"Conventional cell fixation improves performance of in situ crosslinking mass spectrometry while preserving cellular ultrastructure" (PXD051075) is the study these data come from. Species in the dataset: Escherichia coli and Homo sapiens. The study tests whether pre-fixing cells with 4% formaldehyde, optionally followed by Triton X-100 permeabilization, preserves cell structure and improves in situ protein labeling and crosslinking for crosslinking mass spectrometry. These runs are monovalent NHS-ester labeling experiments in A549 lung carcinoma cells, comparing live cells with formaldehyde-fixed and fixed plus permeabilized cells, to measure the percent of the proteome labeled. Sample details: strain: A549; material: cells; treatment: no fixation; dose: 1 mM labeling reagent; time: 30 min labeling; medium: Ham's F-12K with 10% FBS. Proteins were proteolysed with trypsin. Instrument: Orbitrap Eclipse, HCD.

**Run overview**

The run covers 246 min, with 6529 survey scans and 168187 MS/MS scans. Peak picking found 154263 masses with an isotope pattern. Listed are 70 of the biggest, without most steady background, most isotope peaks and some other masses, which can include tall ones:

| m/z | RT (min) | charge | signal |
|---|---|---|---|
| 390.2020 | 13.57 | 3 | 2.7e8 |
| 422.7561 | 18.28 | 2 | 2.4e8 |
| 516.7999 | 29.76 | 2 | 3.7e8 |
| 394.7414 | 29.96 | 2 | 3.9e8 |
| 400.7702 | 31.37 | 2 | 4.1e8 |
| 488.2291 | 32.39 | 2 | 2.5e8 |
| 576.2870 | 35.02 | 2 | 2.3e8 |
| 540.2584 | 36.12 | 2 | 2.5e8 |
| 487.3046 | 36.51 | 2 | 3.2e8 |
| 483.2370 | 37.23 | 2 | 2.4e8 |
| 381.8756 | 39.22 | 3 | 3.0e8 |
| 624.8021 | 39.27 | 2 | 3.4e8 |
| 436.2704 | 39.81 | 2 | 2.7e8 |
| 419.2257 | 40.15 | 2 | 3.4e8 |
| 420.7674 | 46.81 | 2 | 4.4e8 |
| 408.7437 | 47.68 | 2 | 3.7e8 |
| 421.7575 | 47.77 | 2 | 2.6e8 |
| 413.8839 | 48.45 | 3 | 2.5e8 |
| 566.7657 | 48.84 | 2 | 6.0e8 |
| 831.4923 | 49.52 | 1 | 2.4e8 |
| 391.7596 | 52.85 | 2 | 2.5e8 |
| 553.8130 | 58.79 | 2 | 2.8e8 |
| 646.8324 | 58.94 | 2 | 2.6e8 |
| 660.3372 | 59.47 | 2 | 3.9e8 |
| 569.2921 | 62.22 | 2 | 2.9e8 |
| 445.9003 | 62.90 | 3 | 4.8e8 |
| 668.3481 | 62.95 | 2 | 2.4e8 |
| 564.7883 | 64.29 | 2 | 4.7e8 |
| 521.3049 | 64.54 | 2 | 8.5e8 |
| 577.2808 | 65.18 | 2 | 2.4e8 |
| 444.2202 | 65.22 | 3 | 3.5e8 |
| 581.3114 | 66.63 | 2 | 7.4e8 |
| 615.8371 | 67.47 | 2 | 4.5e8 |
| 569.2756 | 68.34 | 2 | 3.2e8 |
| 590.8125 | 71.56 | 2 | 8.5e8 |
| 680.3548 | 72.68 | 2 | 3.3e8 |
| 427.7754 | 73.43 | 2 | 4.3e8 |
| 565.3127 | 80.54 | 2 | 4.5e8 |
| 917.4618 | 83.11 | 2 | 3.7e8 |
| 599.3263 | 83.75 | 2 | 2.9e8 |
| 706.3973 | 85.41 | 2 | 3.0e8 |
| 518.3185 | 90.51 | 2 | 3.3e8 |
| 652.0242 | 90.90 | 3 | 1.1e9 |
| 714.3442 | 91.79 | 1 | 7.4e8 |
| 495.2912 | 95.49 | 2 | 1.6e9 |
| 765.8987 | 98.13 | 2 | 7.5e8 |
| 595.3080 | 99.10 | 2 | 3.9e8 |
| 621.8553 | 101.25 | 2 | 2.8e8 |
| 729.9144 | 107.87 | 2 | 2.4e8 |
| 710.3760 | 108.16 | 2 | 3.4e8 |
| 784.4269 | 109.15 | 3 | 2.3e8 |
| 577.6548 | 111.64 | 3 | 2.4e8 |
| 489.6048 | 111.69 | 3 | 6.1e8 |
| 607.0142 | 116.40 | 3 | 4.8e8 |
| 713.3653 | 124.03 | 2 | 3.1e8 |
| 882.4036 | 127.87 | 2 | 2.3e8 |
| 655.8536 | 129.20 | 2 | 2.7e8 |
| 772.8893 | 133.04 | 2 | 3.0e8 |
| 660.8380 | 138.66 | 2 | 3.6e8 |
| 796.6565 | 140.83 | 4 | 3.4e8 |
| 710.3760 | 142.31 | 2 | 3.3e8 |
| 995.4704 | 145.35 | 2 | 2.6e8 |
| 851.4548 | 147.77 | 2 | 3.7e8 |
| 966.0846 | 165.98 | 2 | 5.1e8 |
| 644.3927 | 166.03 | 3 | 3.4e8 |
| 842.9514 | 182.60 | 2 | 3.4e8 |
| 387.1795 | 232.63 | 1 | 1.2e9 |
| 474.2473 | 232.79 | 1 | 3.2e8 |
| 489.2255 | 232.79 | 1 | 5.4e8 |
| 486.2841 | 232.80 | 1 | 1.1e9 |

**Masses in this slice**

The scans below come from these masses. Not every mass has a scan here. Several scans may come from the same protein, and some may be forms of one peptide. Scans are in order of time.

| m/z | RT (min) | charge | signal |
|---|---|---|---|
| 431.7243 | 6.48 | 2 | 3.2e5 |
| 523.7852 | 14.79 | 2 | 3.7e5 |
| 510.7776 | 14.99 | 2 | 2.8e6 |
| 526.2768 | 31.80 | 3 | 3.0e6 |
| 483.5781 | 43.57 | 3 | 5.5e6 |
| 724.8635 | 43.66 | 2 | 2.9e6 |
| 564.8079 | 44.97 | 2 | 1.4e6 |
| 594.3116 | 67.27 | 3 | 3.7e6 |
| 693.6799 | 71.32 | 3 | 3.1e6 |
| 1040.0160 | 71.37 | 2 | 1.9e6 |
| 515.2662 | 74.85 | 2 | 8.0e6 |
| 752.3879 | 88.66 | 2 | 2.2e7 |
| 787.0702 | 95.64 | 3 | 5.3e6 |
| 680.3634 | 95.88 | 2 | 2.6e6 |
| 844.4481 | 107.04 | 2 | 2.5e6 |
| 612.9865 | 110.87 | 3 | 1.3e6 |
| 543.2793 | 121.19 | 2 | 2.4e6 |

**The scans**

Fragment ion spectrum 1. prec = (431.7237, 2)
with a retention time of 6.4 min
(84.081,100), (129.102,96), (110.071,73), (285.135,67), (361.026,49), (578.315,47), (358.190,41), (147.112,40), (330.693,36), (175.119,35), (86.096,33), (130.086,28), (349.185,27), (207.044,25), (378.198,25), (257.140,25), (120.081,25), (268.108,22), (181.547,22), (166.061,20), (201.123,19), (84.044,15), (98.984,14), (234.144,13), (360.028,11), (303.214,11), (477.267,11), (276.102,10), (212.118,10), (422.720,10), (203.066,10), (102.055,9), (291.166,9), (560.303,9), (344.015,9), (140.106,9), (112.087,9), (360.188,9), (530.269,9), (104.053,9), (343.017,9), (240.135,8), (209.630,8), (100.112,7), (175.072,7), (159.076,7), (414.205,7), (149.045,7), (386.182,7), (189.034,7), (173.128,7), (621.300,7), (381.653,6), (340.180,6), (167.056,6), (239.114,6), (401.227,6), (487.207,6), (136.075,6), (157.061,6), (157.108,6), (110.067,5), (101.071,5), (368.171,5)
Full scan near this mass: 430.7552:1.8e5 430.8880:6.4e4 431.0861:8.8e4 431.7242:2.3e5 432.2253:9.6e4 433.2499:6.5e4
Best candidate: FHTVSGSK 99%
From: Heterogeneous nuclear ribonucleoprotein A/B (HNRNPAB, Q99729)
Fragment matches: 84.081 [imm. K-17] | 129.102 [y1-18] | 110.071 [imm. H] | 285.135 [b2] | 578.315 [y6] | 358.190 [y7^2+] | 147.112 [y1] | 130.086 [y1-17] | 349.185 [y7-18^2+] | 378.198 [y4] | 257.140 [a2] | 120.081 [imm. F] | 234.144 [y2] | 477.267 [y5] | 422.720 [precursor-18^2+] | 291.166 [y3] | 560.303 [y6-18] | 360.188 [y4-18] | 386.182 [b3] | 368.171 [b3-18]

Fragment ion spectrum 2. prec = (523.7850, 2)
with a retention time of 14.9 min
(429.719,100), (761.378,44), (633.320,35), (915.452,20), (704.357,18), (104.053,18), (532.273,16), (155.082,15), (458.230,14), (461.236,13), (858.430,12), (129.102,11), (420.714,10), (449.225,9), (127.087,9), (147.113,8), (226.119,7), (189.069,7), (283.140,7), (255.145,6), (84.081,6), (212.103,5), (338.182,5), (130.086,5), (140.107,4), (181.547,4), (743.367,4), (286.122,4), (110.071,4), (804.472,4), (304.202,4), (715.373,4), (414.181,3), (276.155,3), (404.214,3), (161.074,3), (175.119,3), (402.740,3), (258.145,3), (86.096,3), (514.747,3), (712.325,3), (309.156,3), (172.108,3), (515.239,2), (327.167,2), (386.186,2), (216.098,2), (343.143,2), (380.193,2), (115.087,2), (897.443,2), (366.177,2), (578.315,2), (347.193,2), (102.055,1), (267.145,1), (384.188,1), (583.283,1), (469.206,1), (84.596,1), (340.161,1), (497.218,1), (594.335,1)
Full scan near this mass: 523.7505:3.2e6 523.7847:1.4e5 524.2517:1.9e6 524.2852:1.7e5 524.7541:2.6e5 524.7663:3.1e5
Best candidate: K[Propionyl]FHTVSGSK 40%; else another sequence or form 60%
From: Heterogeneous nuclear ribonucleoprotein A/B (HNRNPAB, Q99729), if the peptide is right
Fragment matches: 129.102 [y1-18] | 147.113 [y1] | 84.081 [imm. K-17] | 130.086 [y1-17] | 110.071 [imm. H] | 304.202 [a2] | 715.373 [y7] | 578.315 [y6]

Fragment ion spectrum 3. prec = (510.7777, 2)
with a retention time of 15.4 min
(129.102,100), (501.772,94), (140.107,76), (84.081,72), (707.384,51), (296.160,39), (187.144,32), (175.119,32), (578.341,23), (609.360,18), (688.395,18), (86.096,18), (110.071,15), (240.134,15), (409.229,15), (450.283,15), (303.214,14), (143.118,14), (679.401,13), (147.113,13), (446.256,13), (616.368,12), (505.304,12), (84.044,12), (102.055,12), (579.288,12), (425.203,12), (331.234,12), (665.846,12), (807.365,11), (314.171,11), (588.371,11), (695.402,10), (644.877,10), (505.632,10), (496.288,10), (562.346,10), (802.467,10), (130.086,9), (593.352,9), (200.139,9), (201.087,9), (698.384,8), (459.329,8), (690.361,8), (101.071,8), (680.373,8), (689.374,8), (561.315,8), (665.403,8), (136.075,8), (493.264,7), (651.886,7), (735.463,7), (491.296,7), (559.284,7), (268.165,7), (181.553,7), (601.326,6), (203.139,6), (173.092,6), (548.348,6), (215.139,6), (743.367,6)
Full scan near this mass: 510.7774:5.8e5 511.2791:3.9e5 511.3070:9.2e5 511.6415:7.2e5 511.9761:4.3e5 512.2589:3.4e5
Best candidate: EK[Propionyl]EQFRK 90%
From: Heterogeneous nuclear ribonucleoproteins A2/B1 (HNRNPA2B1, P22626)
Fragment matches: 129.102 [y1-18] | 501.772 [precursor-18^2+] | 84.081 [imm. K-17] | 707.384 [y5] | 296.160 [b2-18] | 578.341 [y4] | 450.283 [y3] | 303.214 [y2] | 147.113 [y1] | 446.256 [y6^2+] | 84.044 [imm. E-18] | 102.055 [a1] | 425.203 [b3-18] | 314.171 [b2] | 130.086 [y1-17] | 690.361 [y5-17] | 101.071 [imm. Q] | 689.374 [y5-18] | 561.315 [y4-17]

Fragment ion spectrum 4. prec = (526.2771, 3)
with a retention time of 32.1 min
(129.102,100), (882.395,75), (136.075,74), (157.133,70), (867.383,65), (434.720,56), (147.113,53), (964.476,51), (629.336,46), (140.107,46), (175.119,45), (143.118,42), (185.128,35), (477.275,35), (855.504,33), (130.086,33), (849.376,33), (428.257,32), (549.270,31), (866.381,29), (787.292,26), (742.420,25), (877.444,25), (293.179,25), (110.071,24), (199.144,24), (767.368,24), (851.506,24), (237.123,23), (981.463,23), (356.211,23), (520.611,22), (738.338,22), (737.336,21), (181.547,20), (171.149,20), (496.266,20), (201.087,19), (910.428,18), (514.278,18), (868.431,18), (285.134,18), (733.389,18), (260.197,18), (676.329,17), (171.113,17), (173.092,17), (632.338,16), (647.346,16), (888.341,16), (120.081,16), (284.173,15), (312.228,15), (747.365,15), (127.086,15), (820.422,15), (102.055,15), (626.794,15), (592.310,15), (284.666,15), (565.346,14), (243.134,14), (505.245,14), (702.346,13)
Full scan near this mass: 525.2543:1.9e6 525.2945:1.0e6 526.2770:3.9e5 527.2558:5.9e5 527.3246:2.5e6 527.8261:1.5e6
Best candidate: KFHTVSGSK[Propionyl]C[Carbamidomethyl]EIK 90%
From: Heterogeneous nuclear ribonucleoprotein A/B (HNRNPAB, Q99729)
Fragment matches: 129.102 [y1-18] | 147.113 [y1] | 964.476 [y8] | 130.086 [y1-17] | 549.270 [y4] | 877.444 [y7] | 110.071 [imm. H] | 496.266 [b4-18] | 514.278 [b4] | 733.389 [y5] | 260.197 [y2] | 120.081 [imm. F] | 820.422 [y6] | 102.055 [imm. E]

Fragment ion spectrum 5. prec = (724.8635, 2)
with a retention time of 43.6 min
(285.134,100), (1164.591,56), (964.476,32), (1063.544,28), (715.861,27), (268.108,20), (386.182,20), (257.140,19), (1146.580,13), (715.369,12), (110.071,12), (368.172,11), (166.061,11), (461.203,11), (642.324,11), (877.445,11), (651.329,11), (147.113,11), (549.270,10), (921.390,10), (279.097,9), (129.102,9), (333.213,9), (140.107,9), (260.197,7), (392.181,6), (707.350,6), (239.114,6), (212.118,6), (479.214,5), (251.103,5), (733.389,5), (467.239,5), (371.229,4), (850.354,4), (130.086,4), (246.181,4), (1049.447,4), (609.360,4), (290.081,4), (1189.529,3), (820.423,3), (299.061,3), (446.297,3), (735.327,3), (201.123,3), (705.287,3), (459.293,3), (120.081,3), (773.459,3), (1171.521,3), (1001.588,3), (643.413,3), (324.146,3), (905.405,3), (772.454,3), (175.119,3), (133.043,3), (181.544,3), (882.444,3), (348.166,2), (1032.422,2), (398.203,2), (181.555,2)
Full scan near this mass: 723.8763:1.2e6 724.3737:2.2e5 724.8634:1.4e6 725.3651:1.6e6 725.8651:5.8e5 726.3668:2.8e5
Compared with scan 4, the neutral mass is about 128.10 Da lighter. The peaks in common include scan 4's y1, y2, y4, y5, y6, y7 and y8. Moved by the same mass: scan 4's b4 to 386.182 (b3 here).
Best candidate: FHTVSGSK[Propionyl]C[Carbamidomethyl]EIK 90%
From: Heterogeneous nuclear ribonucleoprotein A/B (HNRNPAB, Q99729)
Fragment matches: 285.134 [b2] | 1164.591 [y10] | 964.476 [y8] | 1063.544 [y9] | 715.861 [precursor-18^2+] | 386.182 [b3] | 257.140 [a2] | 1146.580 [y10-18] | 110.071 [imm. H] | 368.172 [b3-18] | 642.324 [y11-18^2+] | 877.445 [y7] | 651.329 [y11^2+] | 147.113 [y1] | 549.270 [y4] | 129.102 [y1-18] | 260.197 [y2] | 239.114 [internal-HT] | 733.389 [y5] | 467.239 [b4-18] | 371.229 [y3-18] | 130.086 [y1-17] | 290.081 [internal-C[Carbamidomethyl]E] | 1189.529 [b10] | 820.423 [y6] | 201.123 [internal-TV] | 120.081 [imm. F] | 1171.521 [b10-18] | 133.043 [imm. C(cam)] | 882.444 [b8-18]

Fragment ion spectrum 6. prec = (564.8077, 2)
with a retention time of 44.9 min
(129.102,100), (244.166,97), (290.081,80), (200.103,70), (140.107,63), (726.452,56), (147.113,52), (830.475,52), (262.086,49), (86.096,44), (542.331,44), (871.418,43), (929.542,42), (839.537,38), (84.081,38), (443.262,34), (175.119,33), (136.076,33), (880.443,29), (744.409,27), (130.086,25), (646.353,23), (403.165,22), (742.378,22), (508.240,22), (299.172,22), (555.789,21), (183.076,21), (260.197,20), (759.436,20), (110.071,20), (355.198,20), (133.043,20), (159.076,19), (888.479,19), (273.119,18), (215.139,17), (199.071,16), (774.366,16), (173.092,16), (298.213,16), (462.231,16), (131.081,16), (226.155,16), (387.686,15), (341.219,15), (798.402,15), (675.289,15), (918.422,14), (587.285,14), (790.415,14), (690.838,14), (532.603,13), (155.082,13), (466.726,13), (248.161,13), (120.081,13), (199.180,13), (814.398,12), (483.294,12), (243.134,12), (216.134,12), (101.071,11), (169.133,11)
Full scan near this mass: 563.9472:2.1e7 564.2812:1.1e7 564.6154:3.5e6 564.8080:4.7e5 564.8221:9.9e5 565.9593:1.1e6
Best candidate: C[Carbamidomethyl]EIK[Propionyl]VAQPK 90%
From: Heterogeneous nuclear ribonucleoprotein A/B (HNRNPAB, Q99729) (or a close relative)
Fragment matches: 129.102 [y1-18] | 244.166 [y2] | 290.081 [b2] | 726.452 [y6] | 147.113 [y1] | 262.086 [a2] | 86.096 [imm. L/I] | 542.331 [y5] | 839.537 [y7] | 84.081 [imm. K-17] | 443.262 [y4] | 130.086 [y1-17] | 403.165 [b3] | 299.172 [internal-VAQ] | 355.198 [y3-17] | 133.043 [a1] | 226.155 [y2-18] | 587.285 [b4] | 483.294 [internal-K[Propionyl]VAQ] | 101.071 [imm. Q]

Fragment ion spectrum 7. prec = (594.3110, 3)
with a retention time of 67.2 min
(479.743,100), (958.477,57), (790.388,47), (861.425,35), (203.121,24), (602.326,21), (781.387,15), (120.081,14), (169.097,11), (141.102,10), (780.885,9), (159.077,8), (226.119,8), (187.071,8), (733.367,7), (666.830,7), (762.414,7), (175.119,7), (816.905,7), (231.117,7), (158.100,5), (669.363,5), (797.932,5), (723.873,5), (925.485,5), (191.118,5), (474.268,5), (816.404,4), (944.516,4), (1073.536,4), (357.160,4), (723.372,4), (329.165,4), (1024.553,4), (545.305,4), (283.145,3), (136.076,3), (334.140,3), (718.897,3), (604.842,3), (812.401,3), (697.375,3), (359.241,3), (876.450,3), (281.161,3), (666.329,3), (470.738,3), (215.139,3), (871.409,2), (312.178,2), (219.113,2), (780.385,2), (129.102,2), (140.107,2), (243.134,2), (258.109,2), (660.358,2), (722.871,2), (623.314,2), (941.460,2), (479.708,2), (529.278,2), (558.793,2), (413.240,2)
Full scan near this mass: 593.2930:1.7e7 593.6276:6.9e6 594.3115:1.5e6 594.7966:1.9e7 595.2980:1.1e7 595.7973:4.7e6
Best candidate: DAASVEK[Propionyl]VLDQKEHR 40%; else another sequence or form 60%
From: Heterogeneous nuclear ribonucleoprotein A/B (HNRNPAB, Q99729), if the peptide is right
Fragment matches: 159.077 [a2] | 187.071 [b2] | 762.414 [y12^2+] | 175.119 [y1] | 669.363 [y10^2+] | 797.932 [y13^2+] | 925.485 [y7] | 1024.553 [y8] | 718.897 [y11^2+] | 604.842 [y9^2+] | 812.401 [y6] | 697.375 [y5] | 312.178 [y2] | 258.109 [b3] | 660.358 [y10-18^2+]

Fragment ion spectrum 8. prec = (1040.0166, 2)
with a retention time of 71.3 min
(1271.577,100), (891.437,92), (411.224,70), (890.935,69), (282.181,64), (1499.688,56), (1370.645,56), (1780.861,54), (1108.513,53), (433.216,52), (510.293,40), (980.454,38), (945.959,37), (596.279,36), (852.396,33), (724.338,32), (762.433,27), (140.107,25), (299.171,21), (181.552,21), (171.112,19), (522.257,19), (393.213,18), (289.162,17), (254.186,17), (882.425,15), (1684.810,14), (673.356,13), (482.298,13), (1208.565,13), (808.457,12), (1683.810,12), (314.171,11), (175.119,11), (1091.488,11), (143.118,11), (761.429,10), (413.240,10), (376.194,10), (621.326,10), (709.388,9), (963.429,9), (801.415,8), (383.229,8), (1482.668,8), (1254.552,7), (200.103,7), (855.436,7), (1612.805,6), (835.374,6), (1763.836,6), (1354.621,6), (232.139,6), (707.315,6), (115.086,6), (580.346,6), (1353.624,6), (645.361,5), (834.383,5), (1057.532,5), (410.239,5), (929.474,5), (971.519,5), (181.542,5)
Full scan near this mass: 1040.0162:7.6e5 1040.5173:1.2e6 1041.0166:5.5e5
Best candidate: VAQPK[Propionyl]EVYQQQQYGSGGR 90%
From: Heterogeneous nuclear ribonucleoprotein A/B (HNRNPAB, Q99729)
Fragment matches: 1271.577 [y11] | 891.437 [y15^2+ isotope] | 411.224 [internal-PK[Propionyl]E] | 890.935 [y15^2+] | 282.181 [internal-PK[Propionyl]] | 1499.688 [y13] | 1370.645 [y12] | 1780.861 [y15] | 1108.513 [y10] | 433.216 [y5] | 510.293 [internal-PK[Propionyl]EV] | 980.454 [y9] | 945.959 [y16-18^2+] | 596.279 [y6] | 852.396 [y8] | 724.338 [y7] | 299.171 [b3] | 171.112 [b2] | 393.213 [internal-PK[Propionyl]E-18] | 289.162 [y3] | 254.186 [internal-PK[Propionyl]-28] | 882.425 [y15-17^2+] | 1684.810 [y14 isotope] | 673.356 [internal-PK[Propionyl]EVY] | 808.457 [b7] | 1683.810 [y14] | 314.171 [internal-K[Propionyl]E] | 175.119 [y1] | 1091.488 [y10-17] | 143.118 [a2] | 413.240 [internal-K[Propionyl]EV] | 376.194 [y4] | 709.388 [b6] | 963.429 [y9-17] | 801.415 [internal-PK[Propionyl]EVYQ] | 1482.668 [y13-17] | 1254.552 [y11-17] | 200.103 [internal-AQ] | 835.374 [y8-17] | 1763.836 [y15-17] | 1354.621 [y12-17 isotope] | 232.139 [y2] | 707.315 [y7-17] | 580.346 [b5] | 1353.624 [y12-17] | 834.383 [y8-18] | 410.239 [internal-QPK[Propionyl]] | 971.519 [b8]

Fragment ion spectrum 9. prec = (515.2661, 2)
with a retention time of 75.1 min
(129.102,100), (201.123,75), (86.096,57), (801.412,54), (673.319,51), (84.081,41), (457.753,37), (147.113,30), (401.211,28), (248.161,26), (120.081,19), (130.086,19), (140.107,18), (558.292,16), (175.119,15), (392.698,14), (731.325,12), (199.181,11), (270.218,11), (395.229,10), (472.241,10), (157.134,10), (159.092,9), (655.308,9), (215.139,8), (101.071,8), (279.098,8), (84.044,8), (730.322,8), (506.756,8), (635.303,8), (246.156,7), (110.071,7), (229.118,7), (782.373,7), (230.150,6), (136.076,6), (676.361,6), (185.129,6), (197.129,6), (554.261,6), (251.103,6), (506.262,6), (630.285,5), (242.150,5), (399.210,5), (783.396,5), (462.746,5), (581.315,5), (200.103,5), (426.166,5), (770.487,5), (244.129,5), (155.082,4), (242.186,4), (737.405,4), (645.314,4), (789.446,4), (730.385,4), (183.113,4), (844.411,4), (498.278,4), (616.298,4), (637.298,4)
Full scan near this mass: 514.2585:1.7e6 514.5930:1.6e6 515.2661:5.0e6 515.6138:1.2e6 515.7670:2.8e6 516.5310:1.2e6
Best candidate: DLKDYFTK 99%
From: Heterogeneous nuclear ribonucleoprotein A/B (HNRNPAB, Q99729)
Fragment matches: 129.102 [y1-18] | 201.123 [a2] | 86.096 [imm. L/I] | 801.412 [y6] | 673.319 [y5] | 84.081 [imm. K-17] | 457.753 [y7^2+] | 147.113 [y1] | 401.211 [y6^2+] | 248.161 [y2] | 120.081 [imm. F] | 130.086 [y1-17] | 558.292 [y4] | 392.698 [y6-17^2+] | 395.229 [y3] | 472.241 [b4] | 655.308 [y5-18] | 279.098 [internal-DY] | 506.756 [precursor-17^2+] | 635.303 [b5] | 229.118 [b2] | 782.373 [b6] | 230.150 [y2-18] | 136.076 [imm. Y] | 554.261 [internal-KDYF] | 251.103 [internal-DY-28] | 506.262 [precursor-18^2+] | 426.166 [internal-DYF] | 244.129 [internal-KD] | 242.186 [internal-LK]

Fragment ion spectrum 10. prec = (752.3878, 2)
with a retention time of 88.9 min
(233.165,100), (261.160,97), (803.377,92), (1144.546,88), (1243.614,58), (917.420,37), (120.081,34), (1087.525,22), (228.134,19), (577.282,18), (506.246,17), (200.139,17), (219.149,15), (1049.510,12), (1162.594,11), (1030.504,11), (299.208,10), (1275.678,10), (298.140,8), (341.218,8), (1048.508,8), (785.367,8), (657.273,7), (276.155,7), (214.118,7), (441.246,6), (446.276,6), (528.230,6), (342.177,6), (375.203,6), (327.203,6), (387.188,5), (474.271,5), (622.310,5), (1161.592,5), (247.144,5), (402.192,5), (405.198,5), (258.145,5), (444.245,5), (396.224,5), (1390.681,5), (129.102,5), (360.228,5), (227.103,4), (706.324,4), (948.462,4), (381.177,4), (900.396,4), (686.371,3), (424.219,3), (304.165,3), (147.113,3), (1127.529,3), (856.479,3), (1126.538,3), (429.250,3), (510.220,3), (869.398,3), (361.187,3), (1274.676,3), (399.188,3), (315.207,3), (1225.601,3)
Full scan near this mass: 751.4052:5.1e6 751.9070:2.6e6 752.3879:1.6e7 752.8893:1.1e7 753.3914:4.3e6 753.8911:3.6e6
Best candidate: IFVGGLNPEATEEK 99%
From: a variant or close relative of Heterogeneous nuclear ribonucleoprotein A/B (HNRNPAB, Q99729)
Fragment matches: 233.165 [a2] | 261.160 [b2] | 803.377 [y7] | 1144.546 [y11] | 1243.614 [y12] | 917.420 [y8] | 120.081 [imm. F] | 1087.525 [y10] | 228.134 [internal-LN] | 577.282 [y5] | 506.246 [y4] | 200.139 [internal-LN-28] | 219.149 [internal-FV-28] | 1030.504 [y9] | 298.140 [internal-PEA] | 785.367 [y7-18] | 657.273 [internal-PEATEE] | 276.155 [y2] | 214.118 [internal-VGG] | 446.276 [a5] | 528.230 [internal-PEATE] | 342.177 [internal-GGLN] | 327.203 [internal-VGGL] | 387.188 [y3-18] | 474.271 [b5] | 622.310 [y12^2+] | 247.144 [internal-FV] | 402.192 [y7^2+] | 405.198 [y3] | 258.145 [y2-18] | 1390.681 [y13] | 129.102 [y1-18] | 360.228 [b3] | 227.103 [internal-PE] | 706.324 [y6] | 900.396 [y8-17] | 304.165 [internal-FVG] | 147.113 [y1] | 1127.529 [y11-17] | 1126.538 [y11-18] | 361.187 [internal-FVGG] | 399.188 [internal-PEAT] | 1225.601 [y12-18]

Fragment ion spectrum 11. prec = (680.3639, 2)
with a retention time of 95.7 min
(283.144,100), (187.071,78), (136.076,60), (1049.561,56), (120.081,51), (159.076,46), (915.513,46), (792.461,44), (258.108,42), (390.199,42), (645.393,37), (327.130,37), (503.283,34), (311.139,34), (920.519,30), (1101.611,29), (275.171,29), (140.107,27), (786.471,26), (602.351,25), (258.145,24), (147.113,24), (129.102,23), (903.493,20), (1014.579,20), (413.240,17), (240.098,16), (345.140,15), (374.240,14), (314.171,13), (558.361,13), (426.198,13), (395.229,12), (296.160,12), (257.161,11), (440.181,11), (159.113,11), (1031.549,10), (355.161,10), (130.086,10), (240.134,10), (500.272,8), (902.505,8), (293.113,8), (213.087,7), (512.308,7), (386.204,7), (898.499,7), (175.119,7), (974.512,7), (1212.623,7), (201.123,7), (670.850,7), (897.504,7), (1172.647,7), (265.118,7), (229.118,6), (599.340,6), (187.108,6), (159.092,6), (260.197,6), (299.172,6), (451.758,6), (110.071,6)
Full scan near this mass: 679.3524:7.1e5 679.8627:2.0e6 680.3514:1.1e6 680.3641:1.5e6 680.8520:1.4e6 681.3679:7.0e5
Best candidate: DAASVEK[Propionyl]VLDQK picked at isotope +1 90%
From: Heterogeneous nuclear ribonucleoprotein A/B (HNRNPAB, Q99729)
Fragment matches: 187.071 [b2] | 159.076 [a2] | 915.513 [y7] | 258.108 [b3] | 390.199 [y3] | 327.130 [b4-18] | 503.283 [y4] | 1101.611 [y9] | 275.171 [y2] | 786.471 [y6] | 602.351 [y5] | 258.145 [y2-17] | 147.113 [y1] | 129.102 [y1-18] | 1014.579 [y8] | 413.240 [internal-VEK[Propionyl]] | 240.098 [b3-18] | 345.140 [b4] | 314.171 [internal-EK[Propionyl]] | 426.198 [b5-18] | 395.229 [internal-VEK[Propionyl]-18] | 296.160 [internal-EK[Propionyl]-18] | 257.161 [y2-18] | 159.113 [internal-SV-28] | 130.086 [y1-17] | 500.272 [internal-SVEK[Propionyl]] | 512.308 [internal-VEK[Propionyl]V] | 201.123 [internal-VE-28] | 670.850 [precursor-18^2+] | 897.504 [y7-18] | 1172.647 [y10] | 229.118 [internal-VE] | 187.108 [internal-SV]

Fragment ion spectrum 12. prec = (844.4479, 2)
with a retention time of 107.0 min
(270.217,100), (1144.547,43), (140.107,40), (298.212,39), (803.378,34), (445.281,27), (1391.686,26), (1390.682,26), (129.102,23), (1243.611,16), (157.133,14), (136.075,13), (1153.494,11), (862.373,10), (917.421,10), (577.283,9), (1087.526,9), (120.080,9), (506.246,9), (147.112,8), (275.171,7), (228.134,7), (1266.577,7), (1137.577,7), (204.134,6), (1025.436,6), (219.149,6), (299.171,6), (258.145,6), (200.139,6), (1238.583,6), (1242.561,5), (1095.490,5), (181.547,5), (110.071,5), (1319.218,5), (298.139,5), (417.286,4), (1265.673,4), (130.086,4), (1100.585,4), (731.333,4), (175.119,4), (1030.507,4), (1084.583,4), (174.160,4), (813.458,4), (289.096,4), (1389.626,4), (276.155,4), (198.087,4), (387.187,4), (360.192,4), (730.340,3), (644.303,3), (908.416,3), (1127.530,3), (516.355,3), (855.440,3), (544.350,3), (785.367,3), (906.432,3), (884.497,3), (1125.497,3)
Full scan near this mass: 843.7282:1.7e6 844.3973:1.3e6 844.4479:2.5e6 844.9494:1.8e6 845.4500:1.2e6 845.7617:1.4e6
Compared with scan 10, this peptide measures about 184.12 Da heavier. Recurring here: scan 10's y5, y7, y8, y9, y10, y11, y12 and y13. Moved by the same mass: scan 10's b2 to 445.281 (b3 here), b3 to 544.350 (b4 here).
Best candidate: K[Propionyl]IFVGGLNPEATEEK 90%
From: a variant or close relative of Heterogeneous nuclear ribonucleoprotein A/B (HNRNPAB, Q99729)
Fragment matches: 270.217 [a2] | 1144.547 [y11] | 298.212 [b2] | 803.378 [y7] | 445.281 [b3] | 1391.686 [y13 isotope] | 1390.682 [y13] | 129.102 [y1-18] | 1243.611 [y12] | 157.133 [a1] | 917.421 [y8] | 577.283 [y5] | 1087.526 [y10] | 120.080 [imm. F] | 506.246 [y4] | 147.112 [y1] | 228.134 [internal-LN] | 258.145 [y2-18] | 200.139 [internal-LN-28] | 298.139 [internal-PEA] | 417.286 [a3] | 130.086 [y1-17] | 1030.507 [y9] | 276.155 [y2] | 387.187 [y3-18] | 1127.530 [y11-17] | 516.355 [a4] | 544.350 [b4] | 785.367 [y7-18]

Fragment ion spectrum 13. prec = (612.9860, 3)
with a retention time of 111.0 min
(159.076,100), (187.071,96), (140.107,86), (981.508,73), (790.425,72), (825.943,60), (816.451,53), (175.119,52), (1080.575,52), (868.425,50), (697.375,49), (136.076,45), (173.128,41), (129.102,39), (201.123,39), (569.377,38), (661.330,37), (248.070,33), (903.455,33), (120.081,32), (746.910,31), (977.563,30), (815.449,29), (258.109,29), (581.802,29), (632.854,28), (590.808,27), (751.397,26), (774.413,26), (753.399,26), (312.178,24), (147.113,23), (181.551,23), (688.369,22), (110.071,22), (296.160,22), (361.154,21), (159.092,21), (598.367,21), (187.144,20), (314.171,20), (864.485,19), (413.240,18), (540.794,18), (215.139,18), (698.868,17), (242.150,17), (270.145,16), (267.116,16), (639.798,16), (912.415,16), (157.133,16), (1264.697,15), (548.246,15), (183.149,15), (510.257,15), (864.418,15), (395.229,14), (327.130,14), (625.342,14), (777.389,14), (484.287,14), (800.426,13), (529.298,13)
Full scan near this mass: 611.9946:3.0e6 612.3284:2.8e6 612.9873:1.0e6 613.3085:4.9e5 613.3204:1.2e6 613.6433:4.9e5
Best candidate: DAASVEK[Propionyl]VLDQK[Propionyl]EHR 90%
From: Heterogeneous nuclear ribonucleoprotein A/B (HNRNPAB, Q99729)
Fragment matches: 159.076 [a2] | 187.071 [b2] | 981.508 [y7] | 790.425 [y12^2+] | 825.943 [y13^2+] | 175.119 [y1] | 1080.575 [y8] | 868.425 [y6] | 697.375 [y10^2+] | 746.910 [y11^2+] | 258.109 [b3] | 632.854 [y9^2+] | 753.399 [y5] | 312.178 [y2] | 688.369 [y10-18^2+] | 110.071 [imm. H] | 296.160 [internal-EK[Propionyl]-18] | 314.171 [internal-EK[Propionyl]] | 413.240 [internal-VEK[Propionyl]] | 540.794 [y8^2+] | 698.868 [b12^2+] | 1264.697 [y9] | 395.229 [internal-VEK[Propionyl]-18] | 327.130 [b4-18] | 625.342 [y4]

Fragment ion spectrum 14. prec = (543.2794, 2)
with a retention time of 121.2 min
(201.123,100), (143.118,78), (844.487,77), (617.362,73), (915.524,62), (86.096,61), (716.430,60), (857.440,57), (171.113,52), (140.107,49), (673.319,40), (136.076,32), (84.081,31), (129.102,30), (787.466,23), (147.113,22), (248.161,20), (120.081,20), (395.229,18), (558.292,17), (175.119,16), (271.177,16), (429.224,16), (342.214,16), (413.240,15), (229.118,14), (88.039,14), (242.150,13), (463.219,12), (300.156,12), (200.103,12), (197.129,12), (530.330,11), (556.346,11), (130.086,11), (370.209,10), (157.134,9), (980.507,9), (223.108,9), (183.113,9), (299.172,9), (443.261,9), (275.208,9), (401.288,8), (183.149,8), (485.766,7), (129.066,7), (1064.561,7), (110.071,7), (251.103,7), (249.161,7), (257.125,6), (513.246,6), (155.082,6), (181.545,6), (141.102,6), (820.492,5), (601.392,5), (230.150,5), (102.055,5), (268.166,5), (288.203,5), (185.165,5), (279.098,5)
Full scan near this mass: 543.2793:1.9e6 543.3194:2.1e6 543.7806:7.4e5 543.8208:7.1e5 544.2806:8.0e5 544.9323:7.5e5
Against scan 9, the neutral mass is about 56.03 Da heavier. Shared peaks include scan 9's b2, y1, y2, y3, y4 and y5. Moved by the same mass, divided by the ion's charge: scan 9's y6 to 857.440, y6^2+ to 429.224, y7^2+ to 485.766.
Best candidate: DLK[Propionyl]DYFTK 90%
From: Heterogeneous nuclear ribonucleoprotein A/B (HNRNPAB, Q99729)
Fragment matches: 201.123 [a2] | 86.096 [imm. L/I] | 857.440 [y6] | 673.319 [y5] | 136.076 [imm. Y] | 84.081 [imm. K-17] | 129.102 [y1-18] | 147.113 [y1] | 248.161 [y2] | 120.081 [imm. F] | 395.229 [y3] | 558.292 [y4] | 429.224 [y6^2+] | 413.240 [b3] | 229.118 [b2] | 88.039 [a1] | 463.219 [internal-K[Propionyl]DY] | 130.086 [y1-17] | 485.766 [y7^2+] | 230.150 [y2-18]

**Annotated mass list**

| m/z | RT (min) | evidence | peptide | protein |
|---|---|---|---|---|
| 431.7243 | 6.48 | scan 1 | FHTVSGSK | HNRNPAB |
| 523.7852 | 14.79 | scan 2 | K[Propionyl]FHTVSGSK (only a guess) | HNRNPAB, if the peptide is right |
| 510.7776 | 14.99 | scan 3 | EK[Propionyl]EQFRK | HNRNPA2B1 |
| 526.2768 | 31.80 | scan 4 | KFHTVSGSK[Propionyl]C[Carbamidomethyl]EIK | HNRNPAB |
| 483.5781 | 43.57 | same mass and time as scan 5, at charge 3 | FHTVSGSK[Propionyl]C[Carbamidomethyl]EIK | HNRNPAB |
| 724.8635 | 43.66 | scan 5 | FHTVSGSK[Propionyl]C[Carbamidomethyl]EIK | HNRNPAB |
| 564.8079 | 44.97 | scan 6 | C[Carbamidomethyl]EIK[Propionyl]VAQPK | HNRNPAB (or a close relative) |
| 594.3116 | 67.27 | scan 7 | DAASVEK[Propionyl]VLDQKEHR (only a guess) | HNRNPAB, if the peptide is right |
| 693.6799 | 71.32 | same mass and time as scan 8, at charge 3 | VAQPK[Propionyl]EVYQQQQYGSGGR | HNRNPAB |
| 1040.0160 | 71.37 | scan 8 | VAQPK[Propionyl]EVYQQQQYGSGGR | HNRNPAB |
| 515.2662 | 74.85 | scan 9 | DLKDYFTK | HNRNPAB |
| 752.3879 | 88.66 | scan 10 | IFVGGLNPEATEEK | a variant or close relative of HNRNPAB |
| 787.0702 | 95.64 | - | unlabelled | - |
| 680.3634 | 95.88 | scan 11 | DAASVEK[Propionyl]VLDQK picked at isotope +1 | HNRNPAB |
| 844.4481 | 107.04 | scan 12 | K[Propionyl]IFVGGLNPEATEEK | a variant or close relative of HNRNPAB |
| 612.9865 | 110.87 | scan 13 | DAASVEK[Propionyl]VLDQK[Propionyl]EHR | HNRNPAB |
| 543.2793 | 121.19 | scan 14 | DLK[Propionyl]DYFTK | HNRNPAB |

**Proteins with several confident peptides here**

- Scans 1, 4, 5, 6, 8, 9, 10, 11, 12, 13 and 14: 10 peptides of Heterogeneous nuclear ribonucleoprotein A/B (HNRNPAB, Q99729) or of its close relatives. Scans 2 and 7 may belong here too.